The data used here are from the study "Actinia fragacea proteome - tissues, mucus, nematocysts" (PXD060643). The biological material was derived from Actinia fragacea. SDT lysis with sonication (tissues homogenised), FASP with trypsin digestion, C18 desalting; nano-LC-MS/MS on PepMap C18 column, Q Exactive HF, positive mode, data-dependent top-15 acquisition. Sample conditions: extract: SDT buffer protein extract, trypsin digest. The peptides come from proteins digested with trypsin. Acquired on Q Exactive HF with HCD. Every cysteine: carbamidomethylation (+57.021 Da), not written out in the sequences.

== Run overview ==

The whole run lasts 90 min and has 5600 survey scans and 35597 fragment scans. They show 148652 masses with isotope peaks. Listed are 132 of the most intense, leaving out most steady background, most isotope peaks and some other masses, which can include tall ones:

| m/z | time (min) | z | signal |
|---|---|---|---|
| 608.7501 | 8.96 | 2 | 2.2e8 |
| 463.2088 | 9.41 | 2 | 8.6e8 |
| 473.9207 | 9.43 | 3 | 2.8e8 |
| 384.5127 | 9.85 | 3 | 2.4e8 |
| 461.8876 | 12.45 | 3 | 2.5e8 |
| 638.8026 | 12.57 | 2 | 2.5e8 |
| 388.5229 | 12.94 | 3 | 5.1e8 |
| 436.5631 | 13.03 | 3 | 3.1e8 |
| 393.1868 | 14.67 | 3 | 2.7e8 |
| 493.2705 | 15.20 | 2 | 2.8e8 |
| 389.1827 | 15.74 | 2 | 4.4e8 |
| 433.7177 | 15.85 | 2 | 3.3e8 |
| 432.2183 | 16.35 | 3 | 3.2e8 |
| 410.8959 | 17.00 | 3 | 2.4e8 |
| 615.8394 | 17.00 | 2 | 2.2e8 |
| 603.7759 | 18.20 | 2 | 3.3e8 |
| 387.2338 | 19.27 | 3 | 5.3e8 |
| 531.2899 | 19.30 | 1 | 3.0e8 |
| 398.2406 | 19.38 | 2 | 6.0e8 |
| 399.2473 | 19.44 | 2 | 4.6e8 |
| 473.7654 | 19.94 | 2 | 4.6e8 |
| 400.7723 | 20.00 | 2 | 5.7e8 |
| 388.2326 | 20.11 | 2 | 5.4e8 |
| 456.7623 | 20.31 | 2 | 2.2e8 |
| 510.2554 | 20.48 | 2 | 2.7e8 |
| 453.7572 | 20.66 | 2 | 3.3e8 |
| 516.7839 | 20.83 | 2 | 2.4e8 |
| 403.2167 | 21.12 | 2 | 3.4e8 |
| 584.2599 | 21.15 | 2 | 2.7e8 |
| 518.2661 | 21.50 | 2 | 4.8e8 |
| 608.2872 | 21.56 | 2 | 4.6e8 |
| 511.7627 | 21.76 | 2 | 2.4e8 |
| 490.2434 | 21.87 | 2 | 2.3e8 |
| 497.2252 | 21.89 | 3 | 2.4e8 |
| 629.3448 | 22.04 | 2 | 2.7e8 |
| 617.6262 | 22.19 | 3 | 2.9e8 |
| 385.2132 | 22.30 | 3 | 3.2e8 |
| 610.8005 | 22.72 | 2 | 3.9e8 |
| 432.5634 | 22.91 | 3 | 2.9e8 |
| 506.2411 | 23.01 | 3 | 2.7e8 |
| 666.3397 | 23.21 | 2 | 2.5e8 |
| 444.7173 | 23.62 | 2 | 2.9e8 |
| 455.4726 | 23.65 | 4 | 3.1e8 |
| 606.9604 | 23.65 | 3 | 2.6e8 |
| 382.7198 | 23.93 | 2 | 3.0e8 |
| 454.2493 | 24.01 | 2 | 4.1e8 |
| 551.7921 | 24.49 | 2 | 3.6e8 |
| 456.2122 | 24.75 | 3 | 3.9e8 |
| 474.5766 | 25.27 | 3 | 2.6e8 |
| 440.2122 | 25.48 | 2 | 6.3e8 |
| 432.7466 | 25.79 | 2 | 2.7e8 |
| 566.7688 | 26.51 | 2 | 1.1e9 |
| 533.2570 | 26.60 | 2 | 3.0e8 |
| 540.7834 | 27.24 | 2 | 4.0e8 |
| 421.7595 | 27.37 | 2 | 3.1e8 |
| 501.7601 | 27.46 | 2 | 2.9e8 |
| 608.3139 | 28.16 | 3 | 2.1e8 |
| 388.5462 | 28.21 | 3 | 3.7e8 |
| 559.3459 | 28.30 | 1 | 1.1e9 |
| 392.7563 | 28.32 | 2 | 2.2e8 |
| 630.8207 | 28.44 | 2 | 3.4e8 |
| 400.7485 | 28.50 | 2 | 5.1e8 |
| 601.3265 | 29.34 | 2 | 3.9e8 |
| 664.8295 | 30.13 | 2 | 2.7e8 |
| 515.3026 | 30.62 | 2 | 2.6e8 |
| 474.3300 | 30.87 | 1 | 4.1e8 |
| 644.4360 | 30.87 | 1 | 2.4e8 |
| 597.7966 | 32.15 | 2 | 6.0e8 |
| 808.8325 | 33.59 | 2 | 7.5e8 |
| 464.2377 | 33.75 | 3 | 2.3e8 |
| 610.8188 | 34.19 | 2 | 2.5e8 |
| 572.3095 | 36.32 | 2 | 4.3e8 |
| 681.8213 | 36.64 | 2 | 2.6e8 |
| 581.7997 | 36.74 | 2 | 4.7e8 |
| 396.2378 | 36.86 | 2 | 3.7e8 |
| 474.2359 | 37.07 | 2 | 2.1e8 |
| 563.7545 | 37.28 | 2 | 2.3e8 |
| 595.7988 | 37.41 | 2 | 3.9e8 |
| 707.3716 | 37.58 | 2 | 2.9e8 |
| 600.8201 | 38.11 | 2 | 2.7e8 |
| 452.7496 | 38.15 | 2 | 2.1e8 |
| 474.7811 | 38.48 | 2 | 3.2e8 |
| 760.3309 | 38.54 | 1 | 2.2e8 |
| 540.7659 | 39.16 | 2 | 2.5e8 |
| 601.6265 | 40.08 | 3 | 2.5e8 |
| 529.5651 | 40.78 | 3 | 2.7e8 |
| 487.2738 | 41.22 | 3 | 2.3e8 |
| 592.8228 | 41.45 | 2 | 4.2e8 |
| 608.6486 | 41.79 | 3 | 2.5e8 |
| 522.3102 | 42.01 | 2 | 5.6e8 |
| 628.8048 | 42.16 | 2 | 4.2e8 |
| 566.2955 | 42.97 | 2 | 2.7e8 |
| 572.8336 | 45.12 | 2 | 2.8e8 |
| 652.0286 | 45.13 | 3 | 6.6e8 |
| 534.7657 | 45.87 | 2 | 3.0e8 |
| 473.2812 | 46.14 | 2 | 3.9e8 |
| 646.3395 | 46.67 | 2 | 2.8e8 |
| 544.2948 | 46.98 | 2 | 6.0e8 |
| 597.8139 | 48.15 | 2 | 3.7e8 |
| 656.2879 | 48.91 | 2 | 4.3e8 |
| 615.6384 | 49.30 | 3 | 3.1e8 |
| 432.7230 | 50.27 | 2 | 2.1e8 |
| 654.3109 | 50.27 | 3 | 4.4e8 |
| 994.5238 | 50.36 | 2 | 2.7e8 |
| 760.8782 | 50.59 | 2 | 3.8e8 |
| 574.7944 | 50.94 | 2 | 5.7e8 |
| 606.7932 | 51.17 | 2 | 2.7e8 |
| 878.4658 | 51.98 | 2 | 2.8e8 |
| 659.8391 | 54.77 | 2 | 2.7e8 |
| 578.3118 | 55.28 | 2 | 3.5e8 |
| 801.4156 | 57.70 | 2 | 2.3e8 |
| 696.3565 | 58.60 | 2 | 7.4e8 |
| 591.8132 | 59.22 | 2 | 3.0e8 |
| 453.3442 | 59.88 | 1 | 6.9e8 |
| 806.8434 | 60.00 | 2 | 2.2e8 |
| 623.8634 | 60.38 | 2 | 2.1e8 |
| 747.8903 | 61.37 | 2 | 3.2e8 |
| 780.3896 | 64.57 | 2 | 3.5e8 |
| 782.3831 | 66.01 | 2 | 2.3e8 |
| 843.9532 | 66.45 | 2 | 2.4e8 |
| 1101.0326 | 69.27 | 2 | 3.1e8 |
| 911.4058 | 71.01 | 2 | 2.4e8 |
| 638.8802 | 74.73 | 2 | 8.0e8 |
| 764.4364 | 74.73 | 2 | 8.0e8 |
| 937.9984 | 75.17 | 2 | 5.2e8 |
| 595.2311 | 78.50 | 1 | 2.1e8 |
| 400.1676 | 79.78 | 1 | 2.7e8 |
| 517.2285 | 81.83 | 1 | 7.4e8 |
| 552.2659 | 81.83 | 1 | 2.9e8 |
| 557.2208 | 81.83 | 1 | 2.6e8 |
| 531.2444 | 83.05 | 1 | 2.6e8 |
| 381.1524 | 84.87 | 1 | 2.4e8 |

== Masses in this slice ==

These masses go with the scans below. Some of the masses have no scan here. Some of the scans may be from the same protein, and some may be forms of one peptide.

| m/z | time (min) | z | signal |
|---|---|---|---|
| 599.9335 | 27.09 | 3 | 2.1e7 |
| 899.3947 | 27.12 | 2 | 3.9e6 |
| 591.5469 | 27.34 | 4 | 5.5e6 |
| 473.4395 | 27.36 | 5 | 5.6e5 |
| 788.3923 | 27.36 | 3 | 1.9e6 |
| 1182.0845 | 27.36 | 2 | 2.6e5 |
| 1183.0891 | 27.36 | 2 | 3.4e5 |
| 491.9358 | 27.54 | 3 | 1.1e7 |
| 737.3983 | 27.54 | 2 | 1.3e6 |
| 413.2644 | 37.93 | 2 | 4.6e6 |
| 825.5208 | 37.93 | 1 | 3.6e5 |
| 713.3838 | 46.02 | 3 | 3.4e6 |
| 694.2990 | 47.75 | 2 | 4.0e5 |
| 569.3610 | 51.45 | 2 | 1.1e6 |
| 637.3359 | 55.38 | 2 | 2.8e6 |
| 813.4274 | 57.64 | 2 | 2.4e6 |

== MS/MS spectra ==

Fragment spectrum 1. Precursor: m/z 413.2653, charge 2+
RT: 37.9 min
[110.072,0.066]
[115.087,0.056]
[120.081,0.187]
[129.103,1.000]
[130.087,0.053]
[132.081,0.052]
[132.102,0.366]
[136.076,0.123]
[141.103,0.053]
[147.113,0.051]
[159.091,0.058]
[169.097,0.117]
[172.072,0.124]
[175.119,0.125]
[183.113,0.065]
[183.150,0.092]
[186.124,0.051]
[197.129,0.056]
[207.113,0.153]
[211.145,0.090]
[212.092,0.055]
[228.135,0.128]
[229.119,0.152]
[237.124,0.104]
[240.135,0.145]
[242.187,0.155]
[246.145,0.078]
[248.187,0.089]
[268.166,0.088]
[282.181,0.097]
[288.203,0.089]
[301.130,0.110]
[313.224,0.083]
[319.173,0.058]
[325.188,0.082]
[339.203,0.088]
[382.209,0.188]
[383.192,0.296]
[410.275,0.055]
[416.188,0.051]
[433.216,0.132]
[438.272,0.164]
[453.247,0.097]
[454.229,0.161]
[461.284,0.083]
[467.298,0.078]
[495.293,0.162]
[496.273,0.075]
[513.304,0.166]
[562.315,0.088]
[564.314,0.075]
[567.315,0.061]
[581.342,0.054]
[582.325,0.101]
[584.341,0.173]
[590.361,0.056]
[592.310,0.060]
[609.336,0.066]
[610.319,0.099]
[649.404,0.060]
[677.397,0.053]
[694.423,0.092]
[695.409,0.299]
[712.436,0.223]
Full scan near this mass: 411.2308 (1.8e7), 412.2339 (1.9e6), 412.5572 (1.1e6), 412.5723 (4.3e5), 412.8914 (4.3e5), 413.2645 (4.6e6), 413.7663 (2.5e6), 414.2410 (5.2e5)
Call: IKAPLGNL 98%
Ion assignments: 132.102 -> y1 | 695.409 -> y7-NH3 | 712.436 -> y7 | 382.209 -> int(PLGN) | 584.341 -> y6 | 513.304 -> y5 | 242.187 -> b2 | 229.119 -> y2-NH3 | 228.135 -> y2-H2O | 282.181 -> b6-NH3++ | 694.423 -> b7 | 268.166 -> int(PLG) | 339.203 -> b7-NH3++ | 313.224 -> b3 | 246.145 -> y2 | 496.273 -> y5-NH3 | 567.315 -> y6-NH3 | 197.129 -> b4-NH3++ | 410.275 -> b4 | 677.397 -> b7-NH3

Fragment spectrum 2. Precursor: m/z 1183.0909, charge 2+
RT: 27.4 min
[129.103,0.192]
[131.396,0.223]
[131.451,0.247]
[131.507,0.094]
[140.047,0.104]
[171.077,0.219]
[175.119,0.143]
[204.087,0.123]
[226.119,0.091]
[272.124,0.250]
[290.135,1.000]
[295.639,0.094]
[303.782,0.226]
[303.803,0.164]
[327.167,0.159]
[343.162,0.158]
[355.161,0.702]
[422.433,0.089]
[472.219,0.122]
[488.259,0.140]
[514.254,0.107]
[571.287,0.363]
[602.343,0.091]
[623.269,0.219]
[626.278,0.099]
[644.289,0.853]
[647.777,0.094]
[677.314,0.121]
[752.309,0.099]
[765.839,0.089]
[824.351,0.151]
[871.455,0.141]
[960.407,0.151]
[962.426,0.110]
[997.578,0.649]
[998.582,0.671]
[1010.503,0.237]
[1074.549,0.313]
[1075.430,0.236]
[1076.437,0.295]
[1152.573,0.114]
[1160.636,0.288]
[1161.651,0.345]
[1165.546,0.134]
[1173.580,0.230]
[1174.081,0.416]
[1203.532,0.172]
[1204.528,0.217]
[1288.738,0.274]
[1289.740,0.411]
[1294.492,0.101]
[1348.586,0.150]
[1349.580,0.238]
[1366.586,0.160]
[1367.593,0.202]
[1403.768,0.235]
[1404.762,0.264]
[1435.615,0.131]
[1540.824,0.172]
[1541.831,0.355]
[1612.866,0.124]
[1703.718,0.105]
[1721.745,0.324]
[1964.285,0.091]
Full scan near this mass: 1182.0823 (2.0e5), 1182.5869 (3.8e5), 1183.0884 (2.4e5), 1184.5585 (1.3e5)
Call: SEKYDEAHDKYPVTVLANQR as its M+2 isotope 90%
Ion assignments: 998.582 -> y9 M+1 | 997.578 -> y9 | 1174.081 -> parent-NH3++ M+1 | 1289.740 -> y11 M+1 | 1541.831 -> y13 M+1 | 1076.437 -> b9 M+1 | 1160.636 -> y10 | 1288.738 -> y11 | 1404.762 -> y12 M+1 | 1349.580 -> b11-NH3 | 1075.430 -> b9 | 1403.768 -> y12 | 1173.580 -> parent-NH3++ | 623.269 -> b5 | 1204.528 -> b10 M+1 | 1367.593 -> b11 M+1 | 1540.824 -> y13 | 1203.532 -> b10 | 1366.586 -> b11 | 327.167 -> b3-H2O | 960.407 -> b8 | 1348.586 -> b11-H2O | 175.119 -> y1 | 488.259 -> y4 | 752.309 -> b6

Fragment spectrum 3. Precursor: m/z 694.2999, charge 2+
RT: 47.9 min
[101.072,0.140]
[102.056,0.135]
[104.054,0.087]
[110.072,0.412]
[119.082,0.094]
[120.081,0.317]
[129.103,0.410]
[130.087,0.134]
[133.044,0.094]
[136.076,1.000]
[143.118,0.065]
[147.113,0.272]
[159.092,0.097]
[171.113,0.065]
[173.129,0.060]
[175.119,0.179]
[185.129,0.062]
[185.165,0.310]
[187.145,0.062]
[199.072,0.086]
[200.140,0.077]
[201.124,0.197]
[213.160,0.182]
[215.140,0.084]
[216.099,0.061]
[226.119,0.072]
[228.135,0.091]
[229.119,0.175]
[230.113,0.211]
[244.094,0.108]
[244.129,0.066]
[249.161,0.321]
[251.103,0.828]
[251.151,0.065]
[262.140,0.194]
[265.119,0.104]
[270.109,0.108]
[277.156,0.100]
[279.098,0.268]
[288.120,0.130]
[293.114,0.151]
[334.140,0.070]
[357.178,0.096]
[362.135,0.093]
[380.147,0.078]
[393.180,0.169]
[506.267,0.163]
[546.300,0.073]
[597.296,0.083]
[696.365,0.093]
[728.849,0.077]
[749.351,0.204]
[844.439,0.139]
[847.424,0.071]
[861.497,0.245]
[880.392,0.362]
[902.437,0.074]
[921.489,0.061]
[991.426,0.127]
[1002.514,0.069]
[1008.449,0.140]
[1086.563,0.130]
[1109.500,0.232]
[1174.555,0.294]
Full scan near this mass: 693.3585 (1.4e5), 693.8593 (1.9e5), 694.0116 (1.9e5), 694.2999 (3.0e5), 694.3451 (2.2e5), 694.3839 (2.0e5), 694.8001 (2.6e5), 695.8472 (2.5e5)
Call: DYTQMNELMDK 99%
Ion assignments: 136.076 -> Y immonium | 251.103 -> a2 | 129.103 -> y1-H2O | 880.392 -> y7 | 147.113 -> y1 | 279.098 -> b2 | 1109.500 -> y9 | 230.113 -> int(TQ) | 749.351 -> y6 | 262.140 -> y2 | 393.180 -> y3 | 506.267 -> y4 | 1008.449 -> y8 | 101.072 -> Q immonium | 102.056 -> E immonium | 130.087 -> y1-NH3 | 991.426 -> y8-NH3 | 244.094 -> int(NE) | 265.119 -> int(YT) | 357.178 -> int(NEL) | 362.135 -> b3-H2O | 104.054 -> M immonium | 380.147 -> b3 | 244.129 -> y2-H2O | 216.099 -> int(NE-CO)

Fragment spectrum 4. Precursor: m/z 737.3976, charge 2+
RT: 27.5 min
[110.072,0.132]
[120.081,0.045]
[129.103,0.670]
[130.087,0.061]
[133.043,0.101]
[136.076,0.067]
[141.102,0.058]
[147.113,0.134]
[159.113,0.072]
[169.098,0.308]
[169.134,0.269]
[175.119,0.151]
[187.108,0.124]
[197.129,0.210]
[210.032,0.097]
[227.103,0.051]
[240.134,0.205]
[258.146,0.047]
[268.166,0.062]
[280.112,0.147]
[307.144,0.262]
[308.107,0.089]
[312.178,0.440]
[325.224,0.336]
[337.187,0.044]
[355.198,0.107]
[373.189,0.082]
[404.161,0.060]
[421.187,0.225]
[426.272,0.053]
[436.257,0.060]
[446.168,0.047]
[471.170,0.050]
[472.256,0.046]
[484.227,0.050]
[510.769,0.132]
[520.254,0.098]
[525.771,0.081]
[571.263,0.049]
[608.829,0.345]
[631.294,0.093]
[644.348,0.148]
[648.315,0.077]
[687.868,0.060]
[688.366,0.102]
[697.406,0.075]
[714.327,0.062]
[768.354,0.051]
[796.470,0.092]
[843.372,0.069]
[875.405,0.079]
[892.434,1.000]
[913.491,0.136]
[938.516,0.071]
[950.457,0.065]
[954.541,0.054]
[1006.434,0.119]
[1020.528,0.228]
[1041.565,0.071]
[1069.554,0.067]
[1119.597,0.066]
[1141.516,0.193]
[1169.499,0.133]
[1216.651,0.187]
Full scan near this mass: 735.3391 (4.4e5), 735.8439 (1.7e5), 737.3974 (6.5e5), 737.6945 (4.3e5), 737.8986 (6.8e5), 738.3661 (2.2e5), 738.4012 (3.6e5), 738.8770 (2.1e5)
Call: VSAPVKPFQVNCK 99%
Ion assignments: 892.434 -> y7 | 129.103 -> y1-H2O | 608.829 -> y10++ | 325.224 -> int(PVK) | 169.098 -> b2-H2O | 169.134 -> int(PV-CO) | 307.144 -> y2 | 1020.528 -> y8 | 421.187 -> y3 | 197.129 -> int(PV) | 240.134 -> b3-H2O | 1216.651 -> y10 | 644.348 -> y11++ | 147.113 -> y1 | 510.769 -> y8++ | 187.108 -> b2 | 355.198 -> b4 | 133.043 -> C(cam) immonium | 520.254 -> y4 | 631.294 -> y5-NH3 | 373.189 -> int(PFQ) | 875.405 -> y7-NH3 | 648.315 -> y5 | 697.406 -> int(PVKPFQ) | 159.113 -> a2 | 1119.597 -> y9 | 268.166 -> int(APV) | 130.087 -> y1-NH3 | 436.257 -> b5-H2O | 687.868 -> y12++ | 404.161 -> y3-NH3 | 954.541 -> b9 | 258.146 -> b3 | 472.256 -> int(PFQV) | 120.081 -> F immonium | 337.187 -> b4-H2O

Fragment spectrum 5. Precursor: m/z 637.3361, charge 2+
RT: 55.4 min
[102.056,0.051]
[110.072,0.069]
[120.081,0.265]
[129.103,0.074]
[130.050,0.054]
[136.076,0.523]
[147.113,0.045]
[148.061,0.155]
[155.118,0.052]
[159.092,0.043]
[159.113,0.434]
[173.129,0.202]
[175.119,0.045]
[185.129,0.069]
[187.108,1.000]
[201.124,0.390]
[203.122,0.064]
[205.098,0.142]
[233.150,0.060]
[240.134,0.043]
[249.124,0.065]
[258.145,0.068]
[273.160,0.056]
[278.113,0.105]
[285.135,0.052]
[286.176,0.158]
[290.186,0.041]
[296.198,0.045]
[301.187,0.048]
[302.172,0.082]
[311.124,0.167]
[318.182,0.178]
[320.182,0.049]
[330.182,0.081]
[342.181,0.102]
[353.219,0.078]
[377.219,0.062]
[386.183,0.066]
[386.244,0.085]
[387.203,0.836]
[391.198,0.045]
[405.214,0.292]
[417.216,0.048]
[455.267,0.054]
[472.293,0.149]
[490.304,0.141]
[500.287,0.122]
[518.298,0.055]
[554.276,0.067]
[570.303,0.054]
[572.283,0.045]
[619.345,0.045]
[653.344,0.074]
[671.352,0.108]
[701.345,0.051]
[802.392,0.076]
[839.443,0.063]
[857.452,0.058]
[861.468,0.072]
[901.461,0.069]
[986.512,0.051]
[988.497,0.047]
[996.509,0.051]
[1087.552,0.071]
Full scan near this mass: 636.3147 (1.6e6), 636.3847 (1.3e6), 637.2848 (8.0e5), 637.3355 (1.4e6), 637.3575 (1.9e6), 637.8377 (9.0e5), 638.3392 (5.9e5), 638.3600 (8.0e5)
Call: SVVMSVVHFTPA 99%
Ion assignments: 187.108 -> b2 | 159.113 -> a2 | 120.081 -> F immonium | 286.176 -> b3 | 671.352 -> y6 | 330.182 -> int(VVM) | 653.344 -> y6-H2O | 1087.552 -> b10 | 110.072 -> H immonium | 554.276 -> y5-H2O | 386.183 -> int(HFT) | 839.443 -> b8 | 857.452 -> y8 | 986.512 -> b9 | 417.216 -> b4 | 988.497 -> y9 | 572.283 -> y5

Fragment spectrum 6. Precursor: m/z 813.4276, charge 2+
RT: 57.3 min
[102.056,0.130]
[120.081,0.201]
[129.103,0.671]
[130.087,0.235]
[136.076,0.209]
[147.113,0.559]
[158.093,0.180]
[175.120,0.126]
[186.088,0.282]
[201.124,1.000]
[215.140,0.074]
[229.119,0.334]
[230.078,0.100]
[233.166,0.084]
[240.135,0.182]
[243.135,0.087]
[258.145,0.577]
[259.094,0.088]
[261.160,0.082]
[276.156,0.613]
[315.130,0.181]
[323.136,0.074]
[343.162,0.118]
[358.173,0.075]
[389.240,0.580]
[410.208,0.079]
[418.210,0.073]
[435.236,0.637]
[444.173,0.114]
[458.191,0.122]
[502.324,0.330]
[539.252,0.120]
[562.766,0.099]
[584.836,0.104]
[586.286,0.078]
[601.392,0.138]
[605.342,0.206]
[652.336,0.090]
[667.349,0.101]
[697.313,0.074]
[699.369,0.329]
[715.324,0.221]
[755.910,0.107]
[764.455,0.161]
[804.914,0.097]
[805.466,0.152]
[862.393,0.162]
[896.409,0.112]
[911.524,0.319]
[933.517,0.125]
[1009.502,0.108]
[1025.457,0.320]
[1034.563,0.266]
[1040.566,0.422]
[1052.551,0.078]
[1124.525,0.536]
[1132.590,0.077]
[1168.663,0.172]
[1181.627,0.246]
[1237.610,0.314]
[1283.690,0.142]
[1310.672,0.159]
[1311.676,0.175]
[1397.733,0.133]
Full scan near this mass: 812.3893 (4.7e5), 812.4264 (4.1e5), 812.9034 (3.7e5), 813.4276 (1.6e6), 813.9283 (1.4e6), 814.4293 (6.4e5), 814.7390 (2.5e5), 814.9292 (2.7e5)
Call: DINDKEFYVIIEK 99%
Ion assignments: 201.124 -> a2 | 129.103 -> y1-H2O | 276.156 -> y2 | 389.240 -> y3 | 258.145 -> y2-H2O | 147.113 -> y1 | 1124.525 -> b9 | 1040.566 -> y8 | 229.119 -> b2 | 502.324 -> y4 | 699.369 -> y11++ | 1025.457 -> b8 | 911.524 -> y7 | 1237.610 -> b10 | 130.087 -> y1-NH3 | 715.324 -> b6 | 136.076 -> Y immonium | 120.081 -> F immonium | 1168.663 -> y9 | 862.393 -> b7 | 764.455 -> y6 | 1283.690 -> y10 | 601.392 -> y5 | 1397.733 -> y11 | 102.056 -> E immonium | 458.191 -> b4 | 539.252 -> int(EFYV) | 343.162 -> b3 | 755.910 -> y12++ | 584.836 -> y9++ | 230.078 -> int(ND) | 562.766 -> b9++ | 804.914 -> parent-NH3++ | 243.135 -> int(IE) | 410.208 -> int(FYV) | 586.286 -> b5 | 358.173 -> int(NDK) | 697.313 -> b6-H2O | 215.140 -> int(IE-CO)

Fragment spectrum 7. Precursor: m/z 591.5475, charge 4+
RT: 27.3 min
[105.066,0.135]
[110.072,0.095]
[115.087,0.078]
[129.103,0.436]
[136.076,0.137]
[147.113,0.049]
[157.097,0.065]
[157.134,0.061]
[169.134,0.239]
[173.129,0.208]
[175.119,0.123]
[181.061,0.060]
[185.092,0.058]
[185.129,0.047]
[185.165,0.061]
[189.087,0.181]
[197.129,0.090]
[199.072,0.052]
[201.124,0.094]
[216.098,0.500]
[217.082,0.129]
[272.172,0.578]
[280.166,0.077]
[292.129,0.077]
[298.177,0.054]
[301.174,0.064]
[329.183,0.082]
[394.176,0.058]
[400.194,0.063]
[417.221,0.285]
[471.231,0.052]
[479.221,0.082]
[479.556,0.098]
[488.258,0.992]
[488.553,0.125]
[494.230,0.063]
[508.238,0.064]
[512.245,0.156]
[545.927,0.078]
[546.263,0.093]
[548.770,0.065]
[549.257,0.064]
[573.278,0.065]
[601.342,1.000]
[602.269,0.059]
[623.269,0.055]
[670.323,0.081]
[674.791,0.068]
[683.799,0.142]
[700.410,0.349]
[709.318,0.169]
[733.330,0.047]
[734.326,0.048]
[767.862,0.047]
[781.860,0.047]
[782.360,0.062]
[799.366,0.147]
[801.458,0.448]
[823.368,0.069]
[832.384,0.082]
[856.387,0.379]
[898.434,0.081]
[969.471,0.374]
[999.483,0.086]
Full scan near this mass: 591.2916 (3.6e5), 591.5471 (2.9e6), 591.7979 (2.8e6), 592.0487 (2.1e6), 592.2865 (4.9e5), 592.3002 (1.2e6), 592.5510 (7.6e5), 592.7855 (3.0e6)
Call: SEKYDEAHDKYPVTVLANQR 99%
Ion assignments: 601.342 -> y5 | 488.258 -> y4 | 801.458 -> y7 | 700.410 -> y6 | 417.221 -> y3 | 169.134 -> int(PV-CO) | 173.129 -> int(VT-CO) | 189.087 -> a2 | 683.799 -> b11++ | 136.076 -> Y immonium | 217.082 -> b2 | 488.553 -> b12+++ | 175.119 -> y1 | 110.072 -> H immonium | 201.124 -> int(VT) | 197.129 -> int(PV) | 832.384 -> b14++ | 280.166 -> int(PVT-H2O) | 674.791 -> b11-H2O++ | 508.238 -> b4 | 301.174 -> y5++ | 400.194 -> y3-NH3 | 782.360 -> b13++ M+1 | 157.134 -> int(LA-CO) | 602.269 -> b10++ | 623.269 -> b5 | 298.177 -> int(PVT) | 471.231 -> y4-NH3 | 199.072 -> b2-H2O | 185.129 -> int(LA) | 781.860 -> b13++

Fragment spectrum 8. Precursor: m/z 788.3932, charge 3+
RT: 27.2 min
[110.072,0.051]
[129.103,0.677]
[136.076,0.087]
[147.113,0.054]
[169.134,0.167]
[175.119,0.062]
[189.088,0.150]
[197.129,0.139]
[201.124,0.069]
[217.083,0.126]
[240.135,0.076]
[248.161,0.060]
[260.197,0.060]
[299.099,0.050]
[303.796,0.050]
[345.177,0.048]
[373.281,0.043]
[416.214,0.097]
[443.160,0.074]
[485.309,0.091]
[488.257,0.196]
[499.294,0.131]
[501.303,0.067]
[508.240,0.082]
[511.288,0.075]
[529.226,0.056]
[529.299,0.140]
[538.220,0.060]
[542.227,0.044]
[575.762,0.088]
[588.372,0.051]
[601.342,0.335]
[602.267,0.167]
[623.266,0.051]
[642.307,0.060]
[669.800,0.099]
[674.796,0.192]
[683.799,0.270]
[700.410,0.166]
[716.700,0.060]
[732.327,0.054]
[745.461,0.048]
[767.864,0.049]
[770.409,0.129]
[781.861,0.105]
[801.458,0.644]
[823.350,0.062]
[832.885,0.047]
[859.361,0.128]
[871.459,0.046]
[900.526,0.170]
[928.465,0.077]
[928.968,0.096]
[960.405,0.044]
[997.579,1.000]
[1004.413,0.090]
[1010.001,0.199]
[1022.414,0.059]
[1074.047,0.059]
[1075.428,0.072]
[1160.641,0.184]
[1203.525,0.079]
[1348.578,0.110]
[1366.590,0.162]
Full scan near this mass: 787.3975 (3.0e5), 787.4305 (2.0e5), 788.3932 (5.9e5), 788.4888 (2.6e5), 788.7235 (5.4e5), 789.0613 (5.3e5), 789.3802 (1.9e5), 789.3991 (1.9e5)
Same neutral mass as scan 7, in a different charge state and at about the same time. The peaks in common include scan 7's b10++, b11++, b13++, y1, y4, y5, y6 and y7.
Call: SEKYDEAHDKYPVTVLANQR 99%
Ion assignments: 997.579 -> y9 | 801.458 -> y7 | 601.342 -> y5 | 683.799 -> b11++ | 1010.001 -> y17++ | 488.257 -> y4 | 674.796 -> b11-H2O++ | 1160.641 -> y10 | 900.526 -> y8 | 169.134 -> int(PV-CO) | 602.267 -> b10++ | 700.410 -> y6 | 1366.590 -> b11 | 189.088 -> a2 | 197.129 -> int(PV) | 499.294 -> y9++ | 217.083 -> b2 | 1348.578 -> b11-H2O | 781.861 -> b13++ | 928.968 -> y16++ M+1 | 136.076 -> Y immonium | 508.240 -> b4 | 1203.525 -> b10 | 928.465 -> y16++ | 1075.428 -> b9 | 201.124 -> int(VT) | 175.119 -> y1 | 823.350 -> b7 | 538.220 -> b9++ | 1074.047 -> y18++ | 732.327 -> b12++ | 623.266 -> b5 | 110.072 -> H immonium | 345.177 -> b3 | 960.405 -> b8

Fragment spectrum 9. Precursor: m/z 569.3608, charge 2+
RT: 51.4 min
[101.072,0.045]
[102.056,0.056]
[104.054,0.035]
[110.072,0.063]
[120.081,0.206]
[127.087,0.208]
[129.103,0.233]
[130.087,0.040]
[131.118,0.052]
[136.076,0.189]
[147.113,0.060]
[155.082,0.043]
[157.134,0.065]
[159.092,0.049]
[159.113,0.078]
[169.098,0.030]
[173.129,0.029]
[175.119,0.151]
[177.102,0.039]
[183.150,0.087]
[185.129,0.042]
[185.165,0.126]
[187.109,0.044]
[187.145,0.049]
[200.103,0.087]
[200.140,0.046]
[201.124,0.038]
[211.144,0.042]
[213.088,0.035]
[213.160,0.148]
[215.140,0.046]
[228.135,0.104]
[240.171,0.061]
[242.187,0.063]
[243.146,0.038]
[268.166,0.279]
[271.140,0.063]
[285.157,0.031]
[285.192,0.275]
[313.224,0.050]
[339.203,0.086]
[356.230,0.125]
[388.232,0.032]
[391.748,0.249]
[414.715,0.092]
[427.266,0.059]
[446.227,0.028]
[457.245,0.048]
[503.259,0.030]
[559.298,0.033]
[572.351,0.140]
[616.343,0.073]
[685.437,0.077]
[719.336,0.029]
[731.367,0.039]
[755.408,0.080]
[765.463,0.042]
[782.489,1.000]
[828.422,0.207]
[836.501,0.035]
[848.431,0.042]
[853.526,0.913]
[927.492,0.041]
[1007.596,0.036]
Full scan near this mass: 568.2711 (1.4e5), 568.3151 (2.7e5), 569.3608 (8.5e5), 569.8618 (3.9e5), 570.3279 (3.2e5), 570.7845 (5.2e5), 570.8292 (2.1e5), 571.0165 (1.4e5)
Call: (carb)-IKAPLGNLIR 85%
Ion assignments: 782.489 -> y7 | 853.526 -> y8 | 268.166 -> b2-NH3 | 285.192 -> b2 | 391.748 -> y7++ | 129.103 -> a1 | 175.119 -> y1 | 572.351 -> y5 | 356.230 -> b3 | 228.135 -> int(NL) | 183.150 -> int(PL-CO) | 339.203 -> b3-NH3 | 685.437 -> y6 | 427.266 -> y8++ | 200.140 -> int(KA) | 211.144 -> int(PL) | 765.463 -> y7-NH3 | 836.501 -> y8-NH3 | 285.157 -> int(LGN) | 169.098 -> int(AP)

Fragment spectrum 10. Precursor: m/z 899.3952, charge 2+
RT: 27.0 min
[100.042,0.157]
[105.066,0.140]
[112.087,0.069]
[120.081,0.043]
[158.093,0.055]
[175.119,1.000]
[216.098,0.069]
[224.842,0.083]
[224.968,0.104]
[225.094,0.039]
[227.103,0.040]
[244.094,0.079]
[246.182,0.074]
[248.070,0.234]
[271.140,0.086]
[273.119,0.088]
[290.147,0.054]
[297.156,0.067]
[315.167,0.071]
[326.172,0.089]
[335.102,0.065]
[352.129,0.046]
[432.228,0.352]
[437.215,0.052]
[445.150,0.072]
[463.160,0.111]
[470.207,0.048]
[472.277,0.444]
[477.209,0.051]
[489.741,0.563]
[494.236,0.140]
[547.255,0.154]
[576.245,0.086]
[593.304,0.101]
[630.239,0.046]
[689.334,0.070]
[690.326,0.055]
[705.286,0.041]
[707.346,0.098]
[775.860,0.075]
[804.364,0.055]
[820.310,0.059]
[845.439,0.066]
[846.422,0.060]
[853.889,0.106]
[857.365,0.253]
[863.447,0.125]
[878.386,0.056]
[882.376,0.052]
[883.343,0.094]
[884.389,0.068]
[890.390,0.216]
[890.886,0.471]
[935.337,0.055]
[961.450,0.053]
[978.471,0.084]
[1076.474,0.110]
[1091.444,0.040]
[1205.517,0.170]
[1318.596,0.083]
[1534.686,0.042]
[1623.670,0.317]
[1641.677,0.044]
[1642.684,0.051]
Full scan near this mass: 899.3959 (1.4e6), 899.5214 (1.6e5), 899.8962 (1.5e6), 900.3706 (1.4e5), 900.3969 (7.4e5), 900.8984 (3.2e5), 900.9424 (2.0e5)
Call: SCSQLEDDRNVGFDR 99%
Ion assignments: 175.119 -> y1 | 489.741 -> y8++ | 890.886 -> parent-NH3++ | 432.228 -> y7++ | 1623.670 -> b14 | 248.070 -> b2 | 890.390 -> parent-H2O++ | 1205.517 -> y10-NH3 | 547.255 -> y9++ | 494.236 -> y4 | 863.447 -> y7 | 463.160 -> b4 | 1076.474 -> y9-NH3 | 593.304 -> y5 | 707.346 -> y6 | 273.119 -> y2-NH3 | 271.140 -> int(NVG) | 576.245 -> b5 | 978.471 -> y8 | 1318.596 -> y11-NH3 | 775.860 -> y13++ | 445.150 -> b4-H2O | 689.334 -> y6-H2O | 216.098 -> int(SQ) | 112.087 -> R-NH3 immonium | 845.439 -> y7-H2O | 335.102 -> b3 | 846.422 -> y7-NH3 | 820.310 -> b7 | 158.093 -> y1-NH3 | 690.326 -> y6-NH3 | 935.337 -> b8 | 290.147 -> y2 | 961.450 -> y8-NH3 | 437.215 -> y3 | 477.209 -> y4-NH3 | 120.081 -> F immonium | 705.286 -> b6 | 1091.444 -> b9

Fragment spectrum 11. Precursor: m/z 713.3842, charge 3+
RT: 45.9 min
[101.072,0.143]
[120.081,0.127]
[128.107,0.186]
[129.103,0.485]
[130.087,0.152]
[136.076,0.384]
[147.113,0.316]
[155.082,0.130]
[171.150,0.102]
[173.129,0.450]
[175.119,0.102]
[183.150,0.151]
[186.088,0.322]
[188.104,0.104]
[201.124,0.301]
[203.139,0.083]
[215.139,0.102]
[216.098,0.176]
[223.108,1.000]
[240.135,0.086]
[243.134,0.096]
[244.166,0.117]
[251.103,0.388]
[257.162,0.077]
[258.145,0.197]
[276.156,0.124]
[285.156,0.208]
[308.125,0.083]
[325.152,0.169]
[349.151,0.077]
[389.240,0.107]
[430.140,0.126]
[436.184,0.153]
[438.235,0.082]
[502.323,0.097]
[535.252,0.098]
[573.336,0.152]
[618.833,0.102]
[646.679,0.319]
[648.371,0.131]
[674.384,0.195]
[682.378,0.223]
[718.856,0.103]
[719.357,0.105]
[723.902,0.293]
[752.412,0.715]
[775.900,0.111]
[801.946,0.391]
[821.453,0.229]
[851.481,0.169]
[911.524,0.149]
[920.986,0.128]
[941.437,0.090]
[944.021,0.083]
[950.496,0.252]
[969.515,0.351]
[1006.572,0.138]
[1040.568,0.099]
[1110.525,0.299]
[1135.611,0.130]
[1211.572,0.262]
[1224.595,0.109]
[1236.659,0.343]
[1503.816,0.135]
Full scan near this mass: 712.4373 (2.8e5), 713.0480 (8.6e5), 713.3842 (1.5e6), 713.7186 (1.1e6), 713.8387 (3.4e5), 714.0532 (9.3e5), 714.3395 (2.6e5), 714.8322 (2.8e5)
Compared with scan 6, the neutral mass is about 512.29 Da heavier. Recurring here: scan 6's y1, y2, y3, y4, y7 and y8.
Call: VTPSKDINDKEFYVIIEK 90%
Ion assignments: 129.103 -> y1-H2O | 173.129 -> a2 | 136.076 -> Y immonium | 969.515 -> y16++ | 646.679 -> y16+++ | 147.113 -> y1 | 201.124 -> b2 | 258.145 -> y2-H2O | 130.087 -> y1-NH3 | 911.524 -> y7 | 920.986 -> y15++ | 120.081 -> F immonium | 276.156 -> y2 | 389.240 -> y3 | 1040.568 -> y8 | 502.323 -> y4
Probable co-eluting peptide: SYGQVVGPITETTRPLYQK [z=3] - 251.103 -> b2 | 308.125 -> b3 | 436.184 -> b4 | 438.235 -> y3 | 535.252 -> b5 | 648.371 -> y5 | 1006.572 -> y8 | 1135.611 -> y9 | 1236.659 -> y10 | 1503.816 -> y13

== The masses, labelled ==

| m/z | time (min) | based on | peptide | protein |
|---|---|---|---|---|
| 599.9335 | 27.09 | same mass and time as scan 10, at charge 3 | SCSQLEDDRNVGFDR | ZP domain-containing protein-like isoform X1 (A0A6P8IIX6) |
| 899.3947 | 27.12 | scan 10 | SCSQLEDDRNVGFDR | ZP domain-containing protein-like isoform X1 (A0A6P8IIX6) |
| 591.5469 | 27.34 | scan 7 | SEKYDEAHDKYPVTVLANQR | ZP domain-containing protein-like isoform X1 (A0A6P8IIX6) |
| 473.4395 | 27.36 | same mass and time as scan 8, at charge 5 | SEKYDEAHDKYPVTVLANQR | ZP domain-containing protein-like isoform X1 (A0A6P8IIX6) |
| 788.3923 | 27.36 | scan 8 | SEKYDEAHDKYPVTVLANQR | ZP domain-containing protein-like isoform X1 (A0A6P8IIX6) |
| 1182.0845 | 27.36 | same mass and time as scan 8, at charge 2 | SEKYDEAHDKYPVTVLANQR | ZP domain-containing protein-like isoform X1 (A0A6P8IIX6) |
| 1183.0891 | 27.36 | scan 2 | SEKYDEAHDKYPVTVLANQR as its M+2 isotope | ZP domain-containing protein-like isoform X1 (A0A6P8IIX6) |
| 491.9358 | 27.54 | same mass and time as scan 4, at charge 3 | VSAPVKPFQVNCK | ZP domain-containing protein-like isoform X1 (A0A6P8IIX6) |
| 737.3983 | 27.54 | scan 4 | VSAPVKPFQVNCK | ZP domain-containing protein-like isoform X1 (A0A6P8IIX6) |
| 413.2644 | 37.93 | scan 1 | IKAPLGNL | ZP domain-containing protein-like isoform X1 (A0A6P8IIX6) |
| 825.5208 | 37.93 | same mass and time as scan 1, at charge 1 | IKAPLGNL | ZP domain-containing protein-like isoform X1 (A0A6P8IIX6) |
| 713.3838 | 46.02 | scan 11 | VTPSKDINDKEFYVIIEK | ZP domain-containing protein-like isoform X1 (A0A6P8IIX6) |
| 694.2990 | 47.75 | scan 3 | DYTQMNELMDK | Glutathione peroxidase (A0A6P8HZM0) |
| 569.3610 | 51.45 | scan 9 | (carb)-IKAPLGNLIR | ZP domain-containing protein-like isoform X1 (A0A6P8IIX6) |
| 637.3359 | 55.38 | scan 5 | SVVMSVVHFTPA | ZP domain-containing protein-like isoform X1 (A0A6P8IIX6) |
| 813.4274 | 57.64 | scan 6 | DINDKEFYVIIEK | ZP domain-containing protein-like isoform X1 (A0A6P8IIX6) |

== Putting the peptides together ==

- Scans 1, 2, 4, 5, 6, 7, 8, 9, 10 and 11: 8 peptides of ZP domain-containing protein-like isoform X1 (LOC116301747, A0A6P8IIX6, Actinia tenebrosa). These scans cover residues 62-71, 281-295, 319-331, 429-440, 463-482 and 505-522 of its 666 residues.